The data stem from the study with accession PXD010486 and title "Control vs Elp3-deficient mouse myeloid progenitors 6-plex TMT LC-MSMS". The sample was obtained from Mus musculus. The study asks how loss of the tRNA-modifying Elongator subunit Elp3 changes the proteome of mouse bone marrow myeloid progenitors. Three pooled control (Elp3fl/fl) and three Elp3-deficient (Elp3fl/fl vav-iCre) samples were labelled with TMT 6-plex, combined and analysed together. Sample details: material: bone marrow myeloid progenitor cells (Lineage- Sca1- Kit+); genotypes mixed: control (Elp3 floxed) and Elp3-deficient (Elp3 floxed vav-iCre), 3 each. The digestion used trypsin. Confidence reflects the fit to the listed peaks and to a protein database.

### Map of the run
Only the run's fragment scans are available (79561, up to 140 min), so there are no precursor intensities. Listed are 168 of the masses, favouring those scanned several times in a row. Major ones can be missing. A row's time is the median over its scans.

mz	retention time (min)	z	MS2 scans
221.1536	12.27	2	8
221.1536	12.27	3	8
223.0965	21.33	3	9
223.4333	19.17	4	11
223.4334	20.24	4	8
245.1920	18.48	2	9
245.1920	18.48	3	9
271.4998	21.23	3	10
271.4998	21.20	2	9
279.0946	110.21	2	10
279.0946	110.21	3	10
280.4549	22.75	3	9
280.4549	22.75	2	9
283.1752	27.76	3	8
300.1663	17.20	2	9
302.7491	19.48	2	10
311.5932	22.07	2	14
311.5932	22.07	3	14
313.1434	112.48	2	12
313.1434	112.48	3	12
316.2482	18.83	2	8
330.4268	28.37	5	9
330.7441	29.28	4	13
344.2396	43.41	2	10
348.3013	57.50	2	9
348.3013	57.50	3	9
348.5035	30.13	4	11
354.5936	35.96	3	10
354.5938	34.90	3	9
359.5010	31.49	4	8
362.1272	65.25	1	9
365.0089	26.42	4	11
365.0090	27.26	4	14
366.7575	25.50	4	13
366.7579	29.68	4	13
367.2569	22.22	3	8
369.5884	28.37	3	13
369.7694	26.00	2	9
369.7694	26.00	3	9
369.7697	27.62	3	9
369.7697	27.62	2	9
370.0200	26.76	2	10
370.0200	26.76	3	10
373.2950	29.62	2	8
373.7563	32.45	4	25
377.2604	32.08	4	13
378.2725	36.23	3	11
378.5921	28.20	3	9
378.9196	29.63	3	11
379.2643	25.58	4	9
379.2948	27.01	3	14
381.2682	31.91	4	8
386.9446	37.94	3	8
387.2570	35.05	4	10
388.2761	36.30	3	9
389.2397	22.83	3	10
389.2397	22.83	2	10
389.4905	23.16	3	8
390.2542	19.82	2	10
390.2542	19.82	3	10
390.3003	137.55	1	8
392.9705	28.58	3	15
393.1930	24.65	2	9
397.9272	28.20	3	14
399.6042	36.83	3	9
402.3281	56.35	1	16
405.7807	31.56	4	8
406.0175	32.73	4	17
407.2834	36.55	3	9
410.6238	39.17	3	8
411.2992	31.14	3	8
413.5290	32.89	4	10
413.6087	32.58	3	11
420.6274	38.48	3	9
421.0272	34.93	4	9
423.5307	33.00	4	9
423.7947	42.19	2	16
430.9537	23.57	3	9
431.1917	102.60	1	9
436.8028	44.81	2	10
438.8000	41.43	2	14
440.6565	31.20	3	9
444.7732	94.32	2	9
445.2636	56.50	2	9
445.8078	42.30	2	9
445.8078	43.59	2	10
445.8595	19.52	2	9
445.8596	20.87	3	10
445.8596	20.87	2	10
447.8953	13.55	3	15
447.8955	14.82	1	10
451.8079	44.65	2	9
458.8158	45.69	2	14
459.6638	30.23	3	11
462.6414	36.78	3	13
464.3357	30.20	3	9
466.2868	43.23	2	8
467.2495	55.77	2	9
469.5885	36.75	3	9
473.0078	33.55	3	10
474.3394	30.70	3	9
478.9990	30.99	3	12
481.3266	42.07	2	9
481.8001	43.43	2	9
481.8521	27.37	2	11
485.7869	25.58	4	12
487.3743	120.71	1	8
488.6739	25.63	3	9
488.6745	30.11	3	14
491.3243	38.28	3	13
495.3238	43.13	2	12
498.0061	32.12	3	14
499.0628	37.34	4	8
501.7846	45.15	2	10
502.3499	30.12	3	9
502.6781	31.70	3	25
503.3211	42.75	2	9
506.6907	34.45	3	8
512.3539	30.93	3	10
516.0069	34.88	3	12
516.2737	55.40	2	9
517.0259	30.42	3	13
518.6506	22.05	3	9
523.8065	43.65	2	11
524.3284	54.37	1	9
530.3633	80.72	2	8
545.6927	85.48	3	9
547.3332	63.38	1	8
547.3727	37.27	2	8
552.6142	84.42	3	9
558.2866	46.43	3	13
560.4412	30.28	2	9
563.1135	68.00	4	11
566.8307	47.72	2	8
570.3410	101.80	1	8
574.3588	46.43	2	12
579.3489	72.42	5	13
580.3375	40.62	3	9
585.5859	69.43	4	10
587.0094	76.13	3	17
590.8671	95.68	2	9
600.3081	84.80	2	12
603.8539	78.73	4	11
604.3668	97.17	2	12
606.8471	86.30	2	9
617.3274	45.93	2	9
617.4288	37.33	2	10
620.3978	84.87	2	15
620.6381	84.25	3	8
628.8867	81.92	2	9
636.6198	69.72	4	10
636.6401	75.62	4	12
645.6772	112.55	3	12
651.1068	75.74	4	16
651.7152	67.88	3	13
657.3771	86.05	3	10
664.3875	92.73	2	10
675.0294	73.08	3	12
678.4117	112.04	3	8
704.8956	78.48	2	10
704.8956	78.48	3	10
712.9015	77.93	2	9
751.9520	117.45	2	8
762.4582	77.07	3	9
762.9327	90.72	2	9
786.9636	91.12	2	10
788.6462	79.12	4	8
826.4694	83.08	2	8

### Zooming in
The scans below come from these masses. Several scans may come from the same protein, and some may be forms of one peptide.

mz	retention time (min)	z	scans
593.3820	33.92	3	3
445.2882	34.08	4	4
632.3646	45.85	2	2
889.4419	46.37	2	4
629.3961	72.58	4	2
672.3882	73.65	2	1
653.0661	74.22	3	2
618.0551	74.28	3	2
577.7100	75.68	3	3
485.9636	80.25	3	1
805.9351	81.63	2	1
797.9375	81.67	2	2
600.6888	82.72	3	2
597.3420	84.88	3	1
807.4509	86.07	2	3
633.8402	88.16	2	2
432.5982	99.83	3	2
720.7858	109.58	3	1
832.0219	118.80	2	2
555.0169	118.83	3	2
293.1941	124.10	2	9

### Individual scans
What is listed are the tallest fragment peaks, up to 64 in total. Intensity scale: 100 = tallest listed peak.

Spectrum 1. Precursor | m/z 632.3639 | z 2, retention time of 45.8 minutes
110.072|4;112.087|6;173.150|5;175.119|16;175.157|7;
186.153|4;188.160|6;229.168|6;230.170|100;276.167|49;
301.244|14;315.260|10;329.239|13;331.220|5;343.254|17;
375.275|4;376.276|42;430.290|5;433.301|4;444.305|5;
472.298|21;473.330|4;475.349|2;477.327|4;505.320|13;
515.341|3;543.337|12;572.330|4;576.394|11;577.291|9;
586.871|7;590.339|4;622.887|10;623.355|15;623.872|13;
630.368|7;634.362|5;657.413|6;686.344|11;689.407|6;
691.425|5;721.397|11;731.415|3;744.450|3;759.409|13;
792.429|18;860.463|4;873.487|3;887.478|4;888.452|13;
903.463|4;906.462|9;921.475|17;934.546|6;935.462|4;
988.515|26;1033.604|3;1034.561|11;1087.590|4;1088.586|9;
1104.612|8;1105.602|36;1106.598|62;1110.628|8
Best match: (tmt)-LEASEEK(tmt)
Confidence in the match: 0.99
Source protein: Histidine--tRNA ligase, cytoplasmic (Hars1, Q61035)
Ions assigned:
| m/z | ion |
|---|---|
| 230.17 | intact tag |
| 376.28 | y1 |
| 472.30 | b2 |
| 792.43 | y5 |
| 921.48 | y6 |
| 343.25 | b1 |
| 623.36 | p-H2O²⁺ |
| 759.41 | b5 |
| 505.32 | y2 |
| 888.45 | b6 |
| 543.34 | b3 |
| 721.40 | y4 |
| 315.26 | a1 |
| 630.37 | b4 |
| 634.36 | y3 |
| 444.31 | a2 |
| 860.46 | a6 |
| 903.46 | y6-H2O |
| 515.34 | a3 |
| 731.42 | a5 |

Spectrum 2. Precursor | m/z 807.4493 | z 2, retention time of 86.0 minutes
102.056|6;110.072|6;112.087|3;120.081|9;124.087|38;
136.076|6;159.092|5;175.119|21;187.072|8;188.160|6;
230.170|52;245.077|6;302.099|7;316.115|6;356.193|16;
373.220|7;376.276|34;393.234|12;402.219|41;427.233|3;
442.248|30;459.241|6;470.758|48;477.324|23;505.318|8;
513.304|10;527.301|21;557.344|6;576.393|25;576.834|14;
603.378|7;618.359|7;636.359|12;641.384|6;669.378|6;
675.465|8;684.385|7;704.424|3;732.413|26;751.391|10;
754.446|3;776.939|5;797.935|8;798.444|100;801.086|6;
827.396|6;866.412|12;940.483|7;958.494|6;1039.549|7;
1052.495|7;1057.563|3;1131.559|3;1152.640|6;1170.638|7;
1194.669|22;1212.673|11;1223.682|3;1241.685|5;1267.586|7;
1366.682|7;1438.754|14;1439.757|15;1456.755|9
Best match: (tmt)-GDGP(ox)IC(cam)LVLAPTR
Confidence in the match: 0.40
Source protein: Probable ATP-dependent RNA helicase DDX17 (Ddx17, Q501J6) (or a close relative), if the peptide is right
Ions assigned:
| m/z | ion |
|---|---|
| 798.44 | p-H2O²⁺ |
| 230.17 | intact tag |
| 402.22 | b2 |
| 1194.67 | y11-H2O |
| 175.12 | y1 |
| 356.19 | y3-NH3 |
| 1439.76 | b12 |
| 1212.67 | y11 |
| 513.30 | y9-NH3²⁺ |
| 1039.55 | b8-H2O |
| 373.22 | y3 |
| 940.48 | b7-H2O |
| 1170.64 | b9 |
| 1152.64 | b9-H2O |
| 958.49 | b7 |
| 557.34 | y5 |
| 827.40 | b6-H2O |
| 459.24 | b3 |
| 1241.69 | b10 |
| 427.23 | y4-NH3 |
| 1057.56 | b8 |
| 112.09 | imm. R-NH3 |
| 1223.68 | b10-H2O |

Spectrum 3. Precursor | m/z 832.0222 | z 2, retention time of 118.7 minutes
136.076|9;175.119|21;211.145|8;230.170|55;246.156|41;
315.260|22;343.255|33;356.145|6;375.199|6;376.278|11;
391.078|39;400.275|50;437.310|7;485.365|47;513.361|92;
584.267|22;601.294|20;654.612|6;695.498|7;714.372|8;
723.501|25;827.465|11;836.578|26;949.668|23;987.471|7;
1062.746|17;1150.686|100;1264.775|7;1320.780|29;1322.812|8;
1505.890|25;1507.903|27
Best match: (tmt)-LGLPLLLLPEEAR
Confidence in the match: 0.99
Source protein: tRNA-splicing endonuclease subunit Sen34 (Tsen34, Q8BMZ5)
Ions assigned:
| m/z | ion |
|---|---|
| 1150.69 | y10 |
| 513.36 | b3 |
| 230.17 | intact tag |
| 400.28 | b2 |
| 485.37 | a3 |
| 246.16 | y2 |
| 343.26 | b1 |
| 1320.78 | y12 |
| 836.58 | b6 |
| 723.50 | b5 |
| 949.67 | b7 |
| 584.27 | y5-NH3 |
| 315.26 | a1 |
| 175.12 | y1 |
| 601.29 | y5 |
| 1062.75 | b8 |
| 827.47 | y7 |
| 714.37 | y6 |
| 211.15 | internal LP |
| 695.50 | a5 |
| 437.31 | internal LPLL |
| 356.15 | internal PEE |
| 375.20 | y3 |

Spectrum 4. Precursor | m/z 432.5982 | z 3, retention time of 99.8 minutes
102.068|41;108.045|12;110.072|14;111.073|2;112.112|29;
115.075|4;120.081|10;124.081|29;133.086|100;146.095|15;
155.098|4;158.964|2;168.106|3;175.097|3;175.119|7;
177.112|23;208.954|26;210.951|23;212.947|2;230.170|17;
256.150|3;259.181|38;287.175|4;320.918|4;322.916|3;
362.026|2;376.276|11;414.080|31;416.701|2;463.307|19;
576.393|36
Best match: unassigned

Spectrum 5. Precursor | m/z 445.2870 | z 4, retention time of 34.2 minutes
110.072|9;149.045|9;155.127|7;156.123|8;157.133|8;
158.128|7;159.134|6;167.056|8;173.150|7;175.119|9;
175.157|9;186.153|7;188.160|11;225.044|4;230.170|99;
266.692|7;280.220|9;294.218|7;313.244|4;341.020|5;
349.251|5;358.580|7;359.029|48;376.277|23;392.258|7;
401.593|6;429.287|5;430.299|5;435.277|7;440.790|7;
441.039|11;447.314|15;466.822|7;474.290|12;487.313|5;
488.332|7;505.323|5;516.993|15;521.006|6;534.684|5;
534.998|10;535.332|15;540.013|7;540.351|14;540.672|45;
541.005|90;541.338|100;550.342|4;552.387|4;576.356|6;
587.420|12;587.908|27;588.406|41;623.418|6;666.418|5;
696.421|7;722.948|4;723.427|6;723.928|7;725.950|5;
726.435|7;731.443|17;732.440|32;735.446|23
Best match: (tmt)-K(tmt)K(tmt)EEEAK(tmt)
Confidence in the match: 0.90
Source protein: NudC domain-containing protein 3 (Nudcd3, Q8R1N4)
Ions assigned:
| m/z | ion |
|---|---|
| 230.17 | intact tag |
| 376.28 | y1 |
| 447.31 | y2 |
| 587.42 | b1 |
| 441.04 | p-H2O⁴⁺ iso1 |
| 440.79 | p-H2O⁴⁺ |
| 358.58 | b3³⁺ |
| 294.22 | b1²⁺ |
| 401.59 | b4³⁺ |
| 576.36 | y3 |
| 666.42 | b5²⁺ |

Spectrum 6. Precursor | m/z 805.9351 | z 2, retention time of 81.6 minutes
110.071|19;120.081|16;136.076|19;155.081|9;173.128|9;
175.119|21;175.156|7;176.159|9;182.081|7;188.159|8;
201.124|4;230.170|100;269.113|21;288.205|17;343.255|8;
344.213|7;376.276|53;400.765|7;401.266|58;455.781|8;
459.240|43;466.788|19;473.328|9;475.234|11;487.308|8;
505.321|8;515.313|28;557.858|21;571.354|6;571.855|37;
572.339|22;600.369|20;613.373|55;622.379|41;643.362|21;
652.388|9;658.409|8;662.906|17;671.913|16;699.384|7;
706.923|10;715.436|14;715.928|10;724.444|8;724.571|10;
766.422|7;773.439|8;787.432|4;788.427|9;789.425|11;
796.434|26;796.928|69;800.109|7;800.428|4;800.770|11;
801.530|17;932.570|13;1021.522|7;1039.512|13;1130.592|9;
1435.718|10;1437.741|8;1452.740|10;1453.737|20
Best match: (tmt)-NDIAW(ox)NFEK(tmt)
Confidence in the match: 0.75
Source protein: Glutathione peroxidase 1 (Gpx1, P11352), if the peptide is right
Ions assigned:
| m/z | ion |
|---|---|
| 230.17 | intact tag |
| 796.93 | p-H2O²⁺ |
| 376.28 | y1 |
| 459.24 | b2 |
| 643.36 | b4 |
| 120.08 | imm. F |
| 652.39 | y3 |
| 487.31 | y2-H2O |
| 505.32 | y2 |
| 1021.52 | y6-H2O |
| 344.21 | b1 |

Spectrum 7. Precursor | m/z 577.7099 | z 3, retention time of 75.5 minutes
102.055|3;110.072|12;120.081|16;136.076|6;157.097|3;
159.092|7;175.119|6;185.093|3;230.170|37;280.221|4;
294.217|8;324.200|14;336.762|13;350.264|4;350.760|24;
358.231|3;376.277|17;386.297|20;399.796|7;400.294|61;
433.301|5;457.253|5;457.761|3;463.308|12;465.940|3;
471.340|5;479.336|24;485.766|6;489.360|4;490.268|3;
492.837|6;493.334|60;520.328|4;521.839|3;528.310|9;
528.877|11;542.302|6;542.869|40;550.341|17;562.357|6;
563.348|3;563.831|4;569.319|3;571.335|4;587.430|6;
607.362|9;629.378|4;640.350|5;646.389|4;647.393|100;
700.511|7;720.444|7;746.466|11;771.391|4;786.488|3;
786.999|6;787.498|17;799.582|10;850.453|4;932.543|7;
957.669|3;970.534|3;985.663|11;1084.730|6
Best match: (tmt)-K(tmt)LVWVPSSK(tmt)
Confidence in the match: 0.99
Source protein: Myosin-9 (Myh9, Q8VDD5)
Ions assigned:
| m/z | ion |
|---|---|
| 647.39 | y4 |
| 400.29 | b3²⁺ |
| 493.33 | b4²⁺ |
| 542.87 | b5²⁺ |
| 230.17 | intact tag |
| 350.76 | b2²⁺ |
| 376.28 | y1 |
| 550.34 | y3 |
| 324.20 | y4²⁺ |
| 463.31 | y2 |
| 985.66 | b4 |
| 746.47 | y5 |
| 799.58 | b3 |
| 294.22 | b1²⁺ |
| 700.51 | b2 |
| 932.54 | y6 |
| 159.09 | imm. W |
| 587.43 | b1 |
| 1084.73 | b5 |
| 629.38 | y4-H2O |
| 957.67 | a4 |
| 185.09 | internal PS |
| 157.10 | internal PS-CO |
Likely also present: (tmt)-QLYESLMAAHVSR/3 at m/z 578.65, with y1 175.12, y5 569.32, y6 640.35, y7 771.39, b5 850.45

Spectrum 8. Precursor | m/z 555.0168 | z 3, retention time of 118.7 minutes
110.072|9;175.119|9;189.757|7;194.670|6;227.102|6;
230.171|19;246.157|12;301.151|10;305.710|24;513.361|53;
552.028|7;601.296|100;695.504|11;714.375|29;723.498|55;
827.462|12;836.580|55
The same neutral mass as scan 3, in a different charge state and at about the same time. Recurring here: scan 3's b3, b5, b6, y1, y2, y5, y6 and y7.
Best match: (tmt)-LGLPLLLLPEEAR
Confidence in the match: 0.99
Source protein: tRNA-splicing endonuclease subunit Sen34 (Tsen34, Q8BMZ5)
Ions assigned:
| m/z | ion |
|---|---|
| 601.30 | y5 |
| 723.50 | b5 |
| 836.58 | b6 |
| 513.36 | b3 |
| 714.38 | y6 |
| 230.17 | intact tag |
| 827.46 | y7 |
| 246.16 | y2 |
| 695.50 | a5 |
| 301.15 | y5²⁺ |
| 175.12 | y1 |
| 227.10 | internal PE |

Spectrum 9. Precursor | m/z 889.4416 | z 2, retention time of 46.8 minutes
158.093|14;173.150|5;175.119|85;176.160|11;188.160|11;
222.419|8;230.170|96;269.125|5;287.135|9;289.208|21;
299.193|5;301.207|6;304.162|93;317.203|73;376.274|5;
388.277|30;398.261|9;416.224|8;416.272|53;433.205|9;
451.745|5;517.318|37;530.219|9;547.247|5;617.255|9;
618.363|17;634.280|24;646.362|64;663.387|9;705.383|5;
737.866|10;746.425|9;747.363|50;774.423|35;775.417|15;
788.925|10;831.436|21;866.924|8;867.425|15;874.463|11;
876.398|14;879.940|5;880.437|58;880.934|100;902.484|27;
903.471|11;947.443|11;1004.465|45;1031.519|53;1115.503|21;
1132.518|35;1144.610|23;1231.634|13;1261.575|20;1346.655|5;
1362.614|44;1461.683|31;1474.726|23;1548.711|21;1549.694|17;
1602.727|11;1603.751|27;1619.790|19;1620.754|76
Best match: (tmt)-SVTEQGAELSNEER
Confidence in the match: 0.99
Source protein: 14-3-3 protein zeta/delta (Ywhaz, P63101)
Ions assigned:
| m/z | ion |
|---|---|
| 880.93 | p-NH3²⁺ |
| 230.17 | intact tag |
| 304.16 | y2 |
| 175.12 | y1 |
| 317.20 | b1 |
| 646.36 | b4 |
| 880.44 | p-H2O²⁺ |
| 1031.52 | b8 |
| 416.27 | b2 |
| 747.36 | y6 |
| 1004.47 | y9 |
| 1362.61 | y12 |
| 517.32 | b3 |
| 1132.52 | y10 |
| 774.42 | b5 |
| 1461.68 | y13 |
| 388.28 | a2 |
| 1603.75 | b13 |
| 902.48 | b7 |
| 634.28 | y5 |
| 1474.73 | b12 |
| 1144.61 | b9 |
| 831.44 | b6 |
| 1115.50 | y10-NH3 |
| 289.21 | a1 |
| 1261.58 | y11 |
| 618.36 | a4 |
| 158.09 | y1-NH3 |
| 876.40 | y7 |
| 1231.63 | b10 |
| 947.44 | y8 |
| 433.21 | y3 |
| 530.22 | y4-NH3 |
| 398.26 | b2-H2O |
| 617.26 | y5-NH3 |
| 746.43 | a5 |
| 287.14 | y2-NH3 |
| 547.25 | y4 |

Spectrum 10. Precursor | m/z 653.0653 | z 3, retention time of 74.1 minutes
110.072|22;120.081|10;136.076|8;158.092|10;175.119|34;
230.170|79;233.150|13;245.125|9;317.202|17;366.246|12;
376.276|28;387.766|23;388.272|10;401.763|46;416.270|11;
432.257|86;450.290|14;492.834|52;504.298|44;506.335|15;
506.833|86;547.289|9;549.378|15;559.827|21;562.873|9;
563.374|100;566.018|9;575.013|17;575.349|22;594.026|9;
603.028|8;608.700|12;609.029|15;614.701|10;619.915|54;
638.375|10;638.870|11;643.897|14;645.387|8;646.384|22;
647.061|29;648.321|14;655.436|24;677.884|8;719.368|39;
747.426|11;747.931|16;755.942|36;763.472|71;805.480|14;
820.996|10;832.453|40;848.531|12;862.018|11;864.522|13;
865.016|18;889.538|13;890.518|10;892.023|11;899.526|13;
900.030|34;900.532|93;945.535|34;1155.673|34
Best match: (tmt)-SGK(tmt)APILIATDVASR
Confidence in the match: 0.99
Source protein: Probable ATP-dependent RNA helicase DDX17 (Ddx17, Q501J6)
Ions assigned:
| m/z | ion |
|---|---|
| 563.37 | b7²⁺ |
| 506.83 | b6²⁺ |
| 432.26 | y4 |
| 230.17 | intact tag |
| 763.47 | b11²⁺ |
| 619.92 | b8²⁺ |
| 401.76 | b4²⁺ |
| 832.45 | y8 |
| 719.37 | y7 |
| 175.12 | y1 |
| 945.54 | y9 |
| 1155.67 | y11 |
| 647.06 | p-H2O³⁺ |
| 655.44 | b9²⁺ |
| 317.20 | b1 |
| 450.29 | b5²⁺ |
| 848.53 | b13²⁺ |
| 366.25 | b3²⁺ |
| 158.09 | y1-NH3 |
| 821.00 | y14²⁺ |
| 245.13 | y2-NH3 |
| 547.29 | y5 |

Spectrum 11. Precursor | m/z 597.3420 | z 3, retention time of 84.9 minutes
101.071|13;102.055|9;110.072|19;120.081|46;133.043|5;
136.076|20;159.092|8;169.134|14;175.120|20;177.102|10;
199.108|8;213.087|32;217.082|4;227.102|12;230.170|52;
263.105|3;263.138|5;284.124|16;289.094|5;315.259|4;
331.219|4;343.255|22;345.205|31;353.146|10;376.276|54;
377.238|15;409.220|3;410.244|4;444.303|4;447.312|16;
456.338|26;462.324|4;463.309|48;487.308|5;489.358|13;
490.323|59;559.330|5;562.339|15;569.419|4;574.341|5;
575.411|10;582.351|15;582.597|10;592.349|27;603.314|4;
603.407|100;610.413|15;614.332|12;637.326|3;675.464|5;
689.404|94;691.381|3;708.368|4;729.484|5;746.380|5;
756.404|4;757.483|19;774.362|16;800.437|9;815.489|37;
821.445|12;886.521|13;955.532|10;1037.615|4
Best match: (tmt)-FLIPN(deam)ASQPESK(tmt)
Confidence in the match: 0.98
Source protein: 14-3-3 protein zeta/delta (Ywhaz, P63101)
Ions assigned:
| m/z | ion |
|---|---|
| 603.41 | b3 |
| 689.40 | y4 |
| 490.32 | b2 |
| 376.28 | y1 |
| 230.17 | intact tag |
| 463.31 | y2 |
| 120.08 | imm. F |
| 815.49 | b5 |
| 213.09 | internal PN(deam) |
| 345.21 | y4²⁺ |
| 592.35 | y3 |
| 284.12 | internal PN(deam)A |
| 377.24 | b1 |
| 101.07 | imm. Q |
| 886.52 | b6 |
| 227.10 | internal PE |
| 575.41 | a3 |
| 800.44 | y5-NH3 |
| 102.06 | imm. E |
| 199.11 | internal PE-CO |
| 574.34 | y3-H2O |
| 462.32 | a2 |
| 217.08 | internal ES |

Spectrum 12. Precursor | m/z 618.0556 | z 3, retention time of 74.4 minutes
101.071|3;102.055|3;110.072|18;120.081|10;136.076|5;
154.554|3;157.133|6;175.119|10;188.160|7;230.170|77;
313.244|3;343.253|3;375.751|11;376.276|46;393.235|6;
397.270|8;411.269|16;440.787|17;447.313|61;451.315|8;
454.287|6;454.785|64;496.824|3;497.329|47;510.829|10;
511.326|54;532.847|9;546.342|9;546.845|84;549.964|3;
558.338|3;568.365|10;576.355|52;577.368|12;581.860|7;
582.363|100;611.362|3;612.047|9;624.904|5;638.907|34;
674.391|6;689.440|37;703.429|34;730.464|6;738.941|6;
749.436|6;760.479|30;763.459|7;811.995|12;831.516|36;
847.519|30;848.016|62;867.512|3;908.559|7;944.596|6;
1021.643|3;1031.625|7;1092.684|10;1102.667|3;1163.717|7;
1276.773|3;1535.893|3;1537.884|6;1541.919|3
Best match: (tmt)-YK(tmt)ASIAALEAK(tmt)
Confidence in the match: 0.99
Source protein: Myosin-9 (Myh9, Q8VDD5)
Ions assigned:
| m/z | ion |
|---|---|
| 582.36 | b7²⁺ |
| 546.85 | b6²⁺ |
| 230.17 | intact tag |
| 454.79 | b4²⁺ |
| 447.31 | y2 |
| 511.33 | b5²⁺ |
| 576.36 | y3 |
| 376.28 | y1 |
| 689.44 | y4 |
| 831.52 | y6 |
| 638.91 | b8²⁺ |
| 703.43 | b9²⁺ |
| 760.48 | y5 |
| 411.27 | b3²⁺ |
| 375.75 | b2²⁺ |
| 1092.68 | b6 |
| 612.05 | p-H2O³⁺ |
| 908.56 | b4 |
| 1163.72 | b7 |
| 1031.63 | y8 |
| 738.94 | b10²⁺ |
| 393.24 | b1 |
| 730.46 | y10²⁺ |
| 944.60 | y7 |
| 136.08 | imm. Y |
| 1102.67 | y9 |
| 1021.64 | b5 |
| 558.34 | y3-H2O |
| 102.06 | imm. E |

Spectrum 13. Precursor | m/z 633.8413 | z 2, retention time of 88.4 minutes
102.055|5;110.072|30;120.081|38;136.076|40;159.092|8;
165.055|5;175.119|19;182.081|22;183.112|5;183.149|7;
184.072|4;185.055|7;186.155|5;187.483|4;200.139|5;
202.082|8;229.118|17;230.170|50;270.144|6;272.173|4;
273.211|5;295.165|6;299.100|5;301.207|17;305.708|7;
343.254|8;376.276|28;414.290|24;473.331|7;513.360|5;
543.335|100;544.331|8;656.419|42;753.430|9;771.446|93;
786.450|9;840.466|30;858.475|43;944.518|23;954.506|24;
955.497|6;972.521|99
Best match: (tmt)-ALELDSNLY
Confidence in the match: 0.99
Source protein: Myosin-9 (Myh9, Q8VDD5)
Ions assigned:
| m/z | ion |
|---|---|
| 543.34 | b3 |
| 972.52 | b7 |
| 771.45 | b5 |
| 230.17 | intact tag |
| 858.48 | b6 |
| 656.42 | b4 |
| 136.08 | imm. Y |
| 840.47 | b6-H2O |
| 414.29 | b2 |
| 954.51 | b7-H2O |
| 182.08 | y1 |
| 229.12 | internal LD |
| 301.21 | b1 |
| 753.43 | b5-H2O |
| 202.08 | internal SN |
| 295.17 | y2 |
| 955.50 | b7-NH3 |
| 102.06 | imm. E |
| 273.21 | a1 |
| 184.07 | internal SN-H2O |

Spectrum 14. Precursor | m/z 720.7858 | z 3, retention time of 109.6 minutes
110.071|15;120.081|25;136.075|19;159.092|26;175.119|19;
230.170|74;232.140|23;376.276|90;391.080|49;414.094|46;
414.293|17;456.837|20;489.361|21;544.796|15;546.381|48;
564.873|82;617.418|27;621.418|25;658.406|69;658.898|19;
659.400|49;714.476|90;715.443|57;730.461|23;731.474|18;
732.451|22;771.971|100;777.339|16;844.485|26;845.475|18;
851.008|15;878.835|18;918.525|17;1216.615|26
Best match: (tmt)-LK(tmt)LVSELWDAGIK(tmt) picked at isotope +1
Confidence in the match: 0.99
Source protein: Histidine--tRNA ligase, cytoplasmic (Hars1, Q61035)
Ions assigned:
| m/z | ion |
|---|---|
| 771.97 | b9²⁺ |
| 376.28 | y1 |
| 564.87 | b6²⁺ |
| 230.17 | intact tag |
| 546.38 | y3 |
| 617.42 | y4 |
| 159.09 | imm. W |
| 621.42 | b7²⁺ |
| 732.45 | y5 |
| 489.36 | y2 |
| 456.84 | b4²⁺ |
| 918.53 | y6 |

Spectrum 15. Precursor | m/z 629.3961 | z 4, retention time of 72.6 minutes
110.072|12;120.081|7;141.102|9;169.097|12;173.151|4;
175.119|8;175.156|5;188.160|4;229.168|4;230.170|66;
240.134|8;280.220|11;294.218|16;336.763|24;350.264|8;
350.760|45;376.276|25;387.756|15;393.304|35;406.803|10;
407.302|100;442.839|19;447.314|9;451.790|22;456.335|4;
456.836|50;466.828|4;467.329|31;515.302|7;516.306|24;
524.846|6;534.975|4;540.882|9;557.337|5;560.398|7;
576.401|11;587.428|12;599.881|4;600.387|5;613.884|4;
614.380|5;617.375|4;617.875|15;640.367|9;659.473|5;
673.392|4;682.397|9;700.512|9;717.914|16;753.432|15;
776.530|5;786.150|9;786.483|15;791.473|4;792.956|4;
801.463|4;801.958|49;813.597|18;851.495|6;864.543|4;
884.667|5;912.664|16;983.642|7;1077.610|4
Best match: (tmt)-K(tmt)LLVPAAEGEDSLK(tmt)K(tmt)
Confidence in the match: 0.99
Source protein: KH domain-containing RNA-binding protein QKI (Qki, Q9QYS9)
Ions assigned:
| m/z | ion |
|---|---|
| 407.30 | b3²⁺ |
| 230.17 | intact tag |
| 456.84 | b4²⁺ |
| 801.96 | y11²⁺ |
| 350.76 | b2²⁺ |
| 467.33 | y4²⁺ |
| 376.28 | y1 |
| 813.60 | b3 |
| 294.22 | b1²⁺ |
| 717.91 | y9²⁺ |
| 912.66 | b4 |
| 617.88 | y7²⁺ |
| 753.43 | y10²⁺ |
| 587.43 | b1 |
| 169.10 | internal PA |
| 576.40 | b7²⁺ |
| 700.51 | b2 |
| 682.40 | y8²⁺ |
| 141.10 | internal PA-CO |
| 540.88 | b6²⁺ |
| 240.13 | internal PAA |
| 524.85 | y5²⁺ |
| 851.50 | y12²⁺ |
| 884.67 | a4 |
| 673.39 | y8-H2O²⁺ |
| 792.96 | y11-H2O²⁺ |
| 534.98 | y11³⁺ |
| 791.47 | b11²⁺ |

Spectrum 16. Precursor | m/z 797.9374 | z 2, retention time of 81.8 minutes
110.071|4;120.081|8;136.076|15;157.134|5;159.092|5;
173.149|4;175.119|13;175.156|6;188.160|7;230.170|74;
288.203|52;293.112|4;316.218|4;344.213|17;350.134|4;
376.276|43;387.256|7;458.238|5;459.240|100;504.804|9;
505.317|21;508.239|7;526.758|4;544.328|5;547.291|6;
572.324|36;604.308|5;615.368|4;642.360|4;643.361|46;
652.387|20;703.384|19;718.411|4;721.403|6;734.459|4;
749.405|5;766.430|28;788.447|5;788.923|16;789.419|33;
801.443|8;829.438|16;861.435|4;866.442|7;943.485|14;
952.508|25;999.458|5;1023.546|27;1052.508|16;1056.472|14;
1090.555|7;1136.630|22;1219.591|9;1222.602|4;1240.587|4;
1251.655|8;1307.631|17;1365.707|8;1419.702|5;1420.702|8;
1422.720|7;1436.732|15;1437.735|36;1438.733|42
Best match: (tmt)-NDIAWNFEK(tmt)
Confidence in the match: 0.99
Source protein: Glutathione peroxidase 1 (Gpx1, P11352)
Ions assigned:
| m/z | ion |
|---|---|
| 459.24 | b2 |
| 230.17 | intact tag |
| 643.36 | b4 |
| 376.28 | y1 |
| 572.32 | b3 |
| 789.42 | p-NH3²⁺ |
| 766.43 | y4 |
| 1023.55 | y6 |
| 952.51 | y5 |
| 1136.63 | y7 |
| 505.32 | y2 |
| 652.39 | y3 |
| 344.21 | b1 |
| 788.92 | p-H2O²⁺ |
| 829.44 | b5 |
| 943.49 | b6 |
| 1219.59 | b8 |
| 120.08 | imm. F |
| 1251.66 | y8 |
| 801.44 | a5 |
| 1090.56 | b7 |
| 749.41 | y4-NH3 |
| 544.33 | a3 |
| 159.09 | imm. W |
| 316.22 | a1 |
| 615.37 | a4 |

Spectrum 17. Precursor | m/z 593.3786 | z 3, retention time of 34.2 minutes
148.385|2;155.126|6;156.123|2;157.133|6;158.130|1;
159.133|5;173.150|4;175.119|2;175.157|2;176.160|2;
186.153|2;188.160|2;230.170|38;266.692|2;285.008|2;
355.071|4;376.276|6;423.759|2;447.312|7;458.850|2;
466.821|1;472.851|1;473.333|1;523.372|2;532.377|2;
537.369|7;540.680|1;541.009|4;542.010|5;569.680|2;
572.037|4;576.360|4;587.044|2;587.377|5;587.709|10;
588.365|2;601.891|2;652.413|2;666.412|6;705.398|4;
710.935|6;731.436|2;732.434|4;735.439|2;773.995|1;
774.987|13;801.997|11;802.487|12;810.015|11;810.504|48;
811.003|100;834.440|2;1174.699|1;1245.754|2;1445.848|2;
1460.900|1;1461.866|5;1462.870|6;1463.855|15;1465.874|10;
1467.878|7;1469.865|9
Same neutral mass as scan 5, at another charge and at about the same time. Shared peaks include scan 5's b5²⁺, y1, y2 and y3.
Best match: (tmt)-K(tmt)K(tmt)EEEAK(tmt)
Confidence in the match: 0.90
Source protein: NudC domain-containing protein 3 (Nudcd3, Q8R1N4)
Ions assigned:
| m/z | ion |
|---|---|
| 230.17 | intact tag |
| 587.71 | p-NH3³⁺ |
| 537.37 | b3²⁺ |
| 447.31 | y2 |
| 666.41 | b5²⁺ |
| 376.28 | y1 |
| 587.38 | p-H2O³⁺ |
| 705.40 | y4 |
| 576.36 | y3 |
| 601.89 | b4²⁺ |
| 834.44 | y5 |
| 472.85 | b2²⁺ |

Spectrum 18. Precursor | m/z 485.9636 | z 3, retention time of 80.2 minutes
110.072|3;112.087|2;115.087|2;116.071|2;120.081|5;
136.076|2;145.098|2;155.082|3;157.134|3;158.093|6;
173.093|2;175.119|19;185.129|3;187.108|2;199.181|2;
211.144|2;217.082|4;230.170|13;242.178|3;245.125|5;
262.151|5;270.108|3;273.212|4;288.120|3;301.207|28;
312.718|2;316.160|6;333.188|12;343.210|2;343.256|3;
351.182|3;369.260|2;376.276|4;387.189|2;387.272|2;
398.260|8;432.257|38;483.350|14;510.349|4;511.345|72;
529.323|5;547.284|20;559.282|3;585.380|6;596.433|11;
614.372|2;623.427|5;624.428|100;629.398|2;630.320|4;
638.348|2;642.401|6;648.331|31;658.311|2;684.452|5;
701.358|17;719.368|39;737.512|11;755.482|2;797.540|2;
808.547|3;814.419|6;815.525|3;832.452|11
Relative to scan 10, this peptide measures about 501.31 Da lighter. The peaks in common include scan 10's y1, y4, y5, y7 and y8.
Best match: (tmt)-APILIATDVASR
Confidence in the match: 0.99
Source protein: Probable ATP-dependent RNA helicase DDX17 (Ddx17, Q501J6) (or a close relative)
Ions assigned:
| m/z | ion |
|---|---|
| 624.43 | b4 |
| 511.35 | b3 |
| 719.37 | y7 |
| 432.26 | y4 |
| 648.33 | y6 |
| 301.21 | b1 |
| 547.28 | y5 |
| 175.12 | y1 |
| 701.36 | y7-H2O |
| 483.35 | a3 |
| 230.17 | intact tag |
| 333.19 | y3 |
| 596.43 | a4 |
| 737.51 | b5 |
| 832.45 | y8 |
| 398.26 | b2 |
| 316.16 | y3-NH3 |
| 158.09 | y1-NH3 |
| 245.13 | y2-NH3 |
| 262.15 | y2 |
| 273.21 | a1 |
| 630.32 | y6-H2O |
| 217.08 | internal TD |
| 270.11 | internal ATD-H2O |
| 185.13 | internal IA |
| 351.18 | y7-H2O²⁺ |
| 808.55 | b6 |
| 157.13 | internal IA-CO |
| 155.08 | internal AT-H2O |
| 288.12 | internal ATD |
| 112.09 | imm. R-NH3 |
| 145.10 | internal AT-CO |
| 387.19 | internal ATDV |
| 173.09 | internal AT |
| 211.14 | internal PI |

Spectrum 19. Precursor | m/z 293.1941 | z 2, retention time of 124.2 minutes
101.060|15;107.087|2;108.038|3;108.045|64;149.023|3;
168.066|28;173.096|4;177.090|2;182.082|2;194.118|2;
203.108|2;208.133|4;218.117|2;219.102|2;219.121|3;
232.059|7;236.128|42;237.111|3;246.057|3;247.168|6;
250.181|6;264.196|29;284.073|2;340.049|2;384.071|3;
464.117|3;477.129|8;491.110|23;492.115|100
Best match: no confident match

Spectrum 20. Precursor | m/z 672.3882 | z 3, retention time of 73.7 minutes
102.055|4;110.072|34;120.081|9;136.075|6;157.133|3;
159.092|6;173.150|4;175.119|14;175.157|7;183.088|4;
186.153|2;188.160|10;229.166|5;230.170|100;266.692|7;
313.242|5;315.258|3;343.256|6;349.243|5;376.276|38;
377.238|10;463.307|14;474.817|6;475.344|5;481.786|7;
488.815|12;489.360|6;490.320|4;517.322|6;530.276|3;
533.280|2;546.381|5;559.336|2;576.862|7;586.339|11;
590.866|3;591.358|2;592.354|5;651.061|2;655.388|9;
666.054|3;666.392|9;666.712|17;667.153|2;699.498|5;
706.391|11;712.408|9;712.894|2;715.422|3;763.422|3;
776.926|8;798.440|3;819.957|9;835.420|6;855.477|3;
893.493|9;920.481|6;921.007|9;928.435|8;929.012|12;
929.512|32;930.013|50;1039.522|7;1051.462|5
Best match: (tmt)-FLK(tmt)EGFENESK(tmt)
Confidence in the match: 0.99
Source protein: Guanylate-binding protein 2 (Gbp2, Q9Z0E6)
Ions assigned:
| m/z | ion |
|---|---|
| 230.17 | intact tag |
| 376.28 | y1 |
| 666.71 | p-NH3³⁺ |
| 463.31 | y2 |
| 488.82 | b4²⁺ |
| 706.39 | y4 |
| 377.24 | b1 |
| 819.96 | y10²⁺ |
| 655.39 | b7²⁺ |
| 712.41 | b8²⁺ |
| 666.39 | p-H2O³⁺ |
| 120.08 | imm. F |
| 776.93 | b9²⁺ |
| 1039.52 | y7 |
| 835.42 | y5 |
| 517.32 | b5²⁺ |
| 349.24 | a1 |
| 592.35 | y3 |
| 102.06 | imm. E |
| 490.32 | b2 |
| 763.42 | y9²⁺ |
| 590.87 | b6²⁺ |

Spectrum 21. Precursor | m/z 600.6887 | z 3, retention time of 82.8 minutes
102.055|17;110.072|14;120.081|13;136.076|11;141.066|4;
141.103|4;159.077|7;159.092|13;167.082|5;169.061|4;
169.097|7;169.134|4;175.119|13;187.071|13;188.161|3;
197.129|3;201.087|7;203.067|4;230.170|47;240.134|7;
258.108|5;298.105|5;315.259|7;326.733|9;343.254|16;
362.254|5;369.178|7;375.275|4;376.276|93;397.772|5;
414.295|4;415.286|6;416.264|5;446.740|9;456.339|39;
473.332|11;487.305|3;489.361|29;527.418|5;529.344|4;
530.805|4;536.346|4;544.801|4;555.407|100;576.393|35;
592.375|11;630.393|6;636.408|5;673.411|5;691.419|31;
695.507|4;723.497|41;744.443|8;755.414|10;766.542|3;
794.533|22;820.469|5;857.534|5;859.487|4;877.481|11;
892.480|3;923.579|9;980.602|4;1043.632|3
Best match: (tmt)-LLVPAAEGEDSLK(tmt)
Confidence in the match: 0.99
Source protein: KH domain-containing RNA-binding protein QKI (Qki, Q9QYS9)
Ions assigned:
| m/z | ion |
|---|---|
| 555.41 | b3 |
| 376.28 | y1 |
| 230.17 | intact tag |
| 723.50 | b5 |
| 456.34 | b2 |
| 576.39 | y3 |
| 691.42 | y4 |
| 489.36 | y2 |
| 794.53 | b6 |
| 102.06 | imm. E |
| 343.25 | b1 |
| 187.07 | internal EG |
| 877.48 | y6 |
| 923.58 | b7 |
| 159.08 | internal EG-CO |
| 169.10 | internal PA |
| 201.09 | internal AE |
| 369.18 | internal PAAE |
| 240.13 | internal PAA |
| 315.26 | a1 |
| 258.11 | internal AEG |
| 820.47 | y5 |
| 527.42 | a3 |
| 673.41 | y4-H2O |
| 169.06 | internal EG-H2O |
| 980.60 | b8 |
| 141.10 | internal PA-CO |
| 695.51 | a5 |
| 203.07 | internal DS |
| 169.13 | internal VP-CO |
| 197.13 | internal VP |
| 766.54 | a6 |

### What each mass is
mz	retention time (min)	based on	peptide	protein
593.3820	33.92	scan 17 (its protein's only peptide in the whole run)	(tmt)-K(tmt)K(tmt)EEEAK(tmt)	Nudcd3 (rests on one peptide)
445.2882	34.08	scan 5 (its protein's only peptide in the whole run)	(tmt)-K(tmt)K(tmt)EEEAK(tmt)	Nudcd3 (rests on one peptide)
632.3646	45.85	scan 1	(tmt)-LEASEEK(tmt)	Hars1
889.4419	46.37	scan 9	(tmt)-SVTEQGAELSNEER	Ywhaz
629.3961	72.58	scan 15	(tmt)-K(tmt)LLVPAAEGEDSLK(tmt)K(tmt)	Qki
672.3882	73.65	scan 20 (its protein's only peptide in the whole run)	(tmt)-FLK(tmt)EGFENESK(tmt)	Gbp2 (rests on one peptide)
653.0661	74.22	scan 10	(tmt)-SGK(tmt)APILIATDVASR	Ddx17
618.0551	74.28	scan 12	(tmt)-YK(tmt)ASIAALEAK(tmt)	Myh9
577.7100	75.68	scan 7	(tmt)-K(tmt)LVWVPSSK(tmt)	Myh9
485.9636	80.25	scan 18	(tmt)-APILIATDVASR	Ddx17 (or a close relative)
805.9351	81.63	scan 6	(tmt)-NDIAW(ox)NFEK(tmt) (uncertain)	Gpx1, if the peptide is right
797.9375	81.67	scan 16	(tmt)-NDIAWNFEK(tmt)	Gpx1
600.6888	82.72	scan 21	(tmt)-LLVPAAEGEDSLK(tmt)	Qki
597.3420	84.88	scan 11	(tmt)-FLIPN(deam)ASQPESK(tmt)	Ywhaz
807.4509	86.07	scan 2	(tmt)-GDGP(ox)IC(cam)LVLAPTR (only a guess)	Ddx17 (or a close relative), if the peptide is right
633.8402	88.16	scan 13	(tmt)-ALELDSNLY	Myh9
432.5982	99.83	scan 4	not assigned	-
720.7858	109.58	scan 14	(tmt)-LK(tmt)LVSELWDAGIK(tmt) picked at isotope +1	Hars1
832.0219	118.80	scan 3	(tmt)-LGLPLLLLPEEAR	Tsen34
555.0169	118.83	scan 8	(tmt)-LGLPLLLLPEEAR	Tsen34
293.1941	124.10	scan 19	not assigned	-

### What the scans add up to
- Scans 1 and 14: 2 peptides of Histidine--tRNA ligase, cytoplasmic (Hars1, Q61035). These scans cover residues 397-403 and 425-437 of its 509 residues.
- Scans 7, 12 and 13: 3 peptides of Myosin-9 (Myh9, Q8VDD5). These scans cover residues 30-38, 746-754 and 1805-1815 of its 1960 residues.
- Scans 9 and 11: 2 peptides of 14-3-3 protein zeta/delta (Ywhaz, P63101). These scans cover residues 28-41 and 104-115 of its 245 residues.
- Scans 10 and 18: 2 peptides of Probable ATP-dependent RNA helicase DDX17 (Ddx17, Q501J6). These scans cover residues 387-401 of its 650 residues. 1 of the peptides could also come from a close relative. Scan 2 may belong here too.
- Scans 15 and 21: 2 peptides of KH domain-containing RNA-binding protein QKI (Qki, Q9QYS9). These scans cover residues 177-191 of its 341 residues.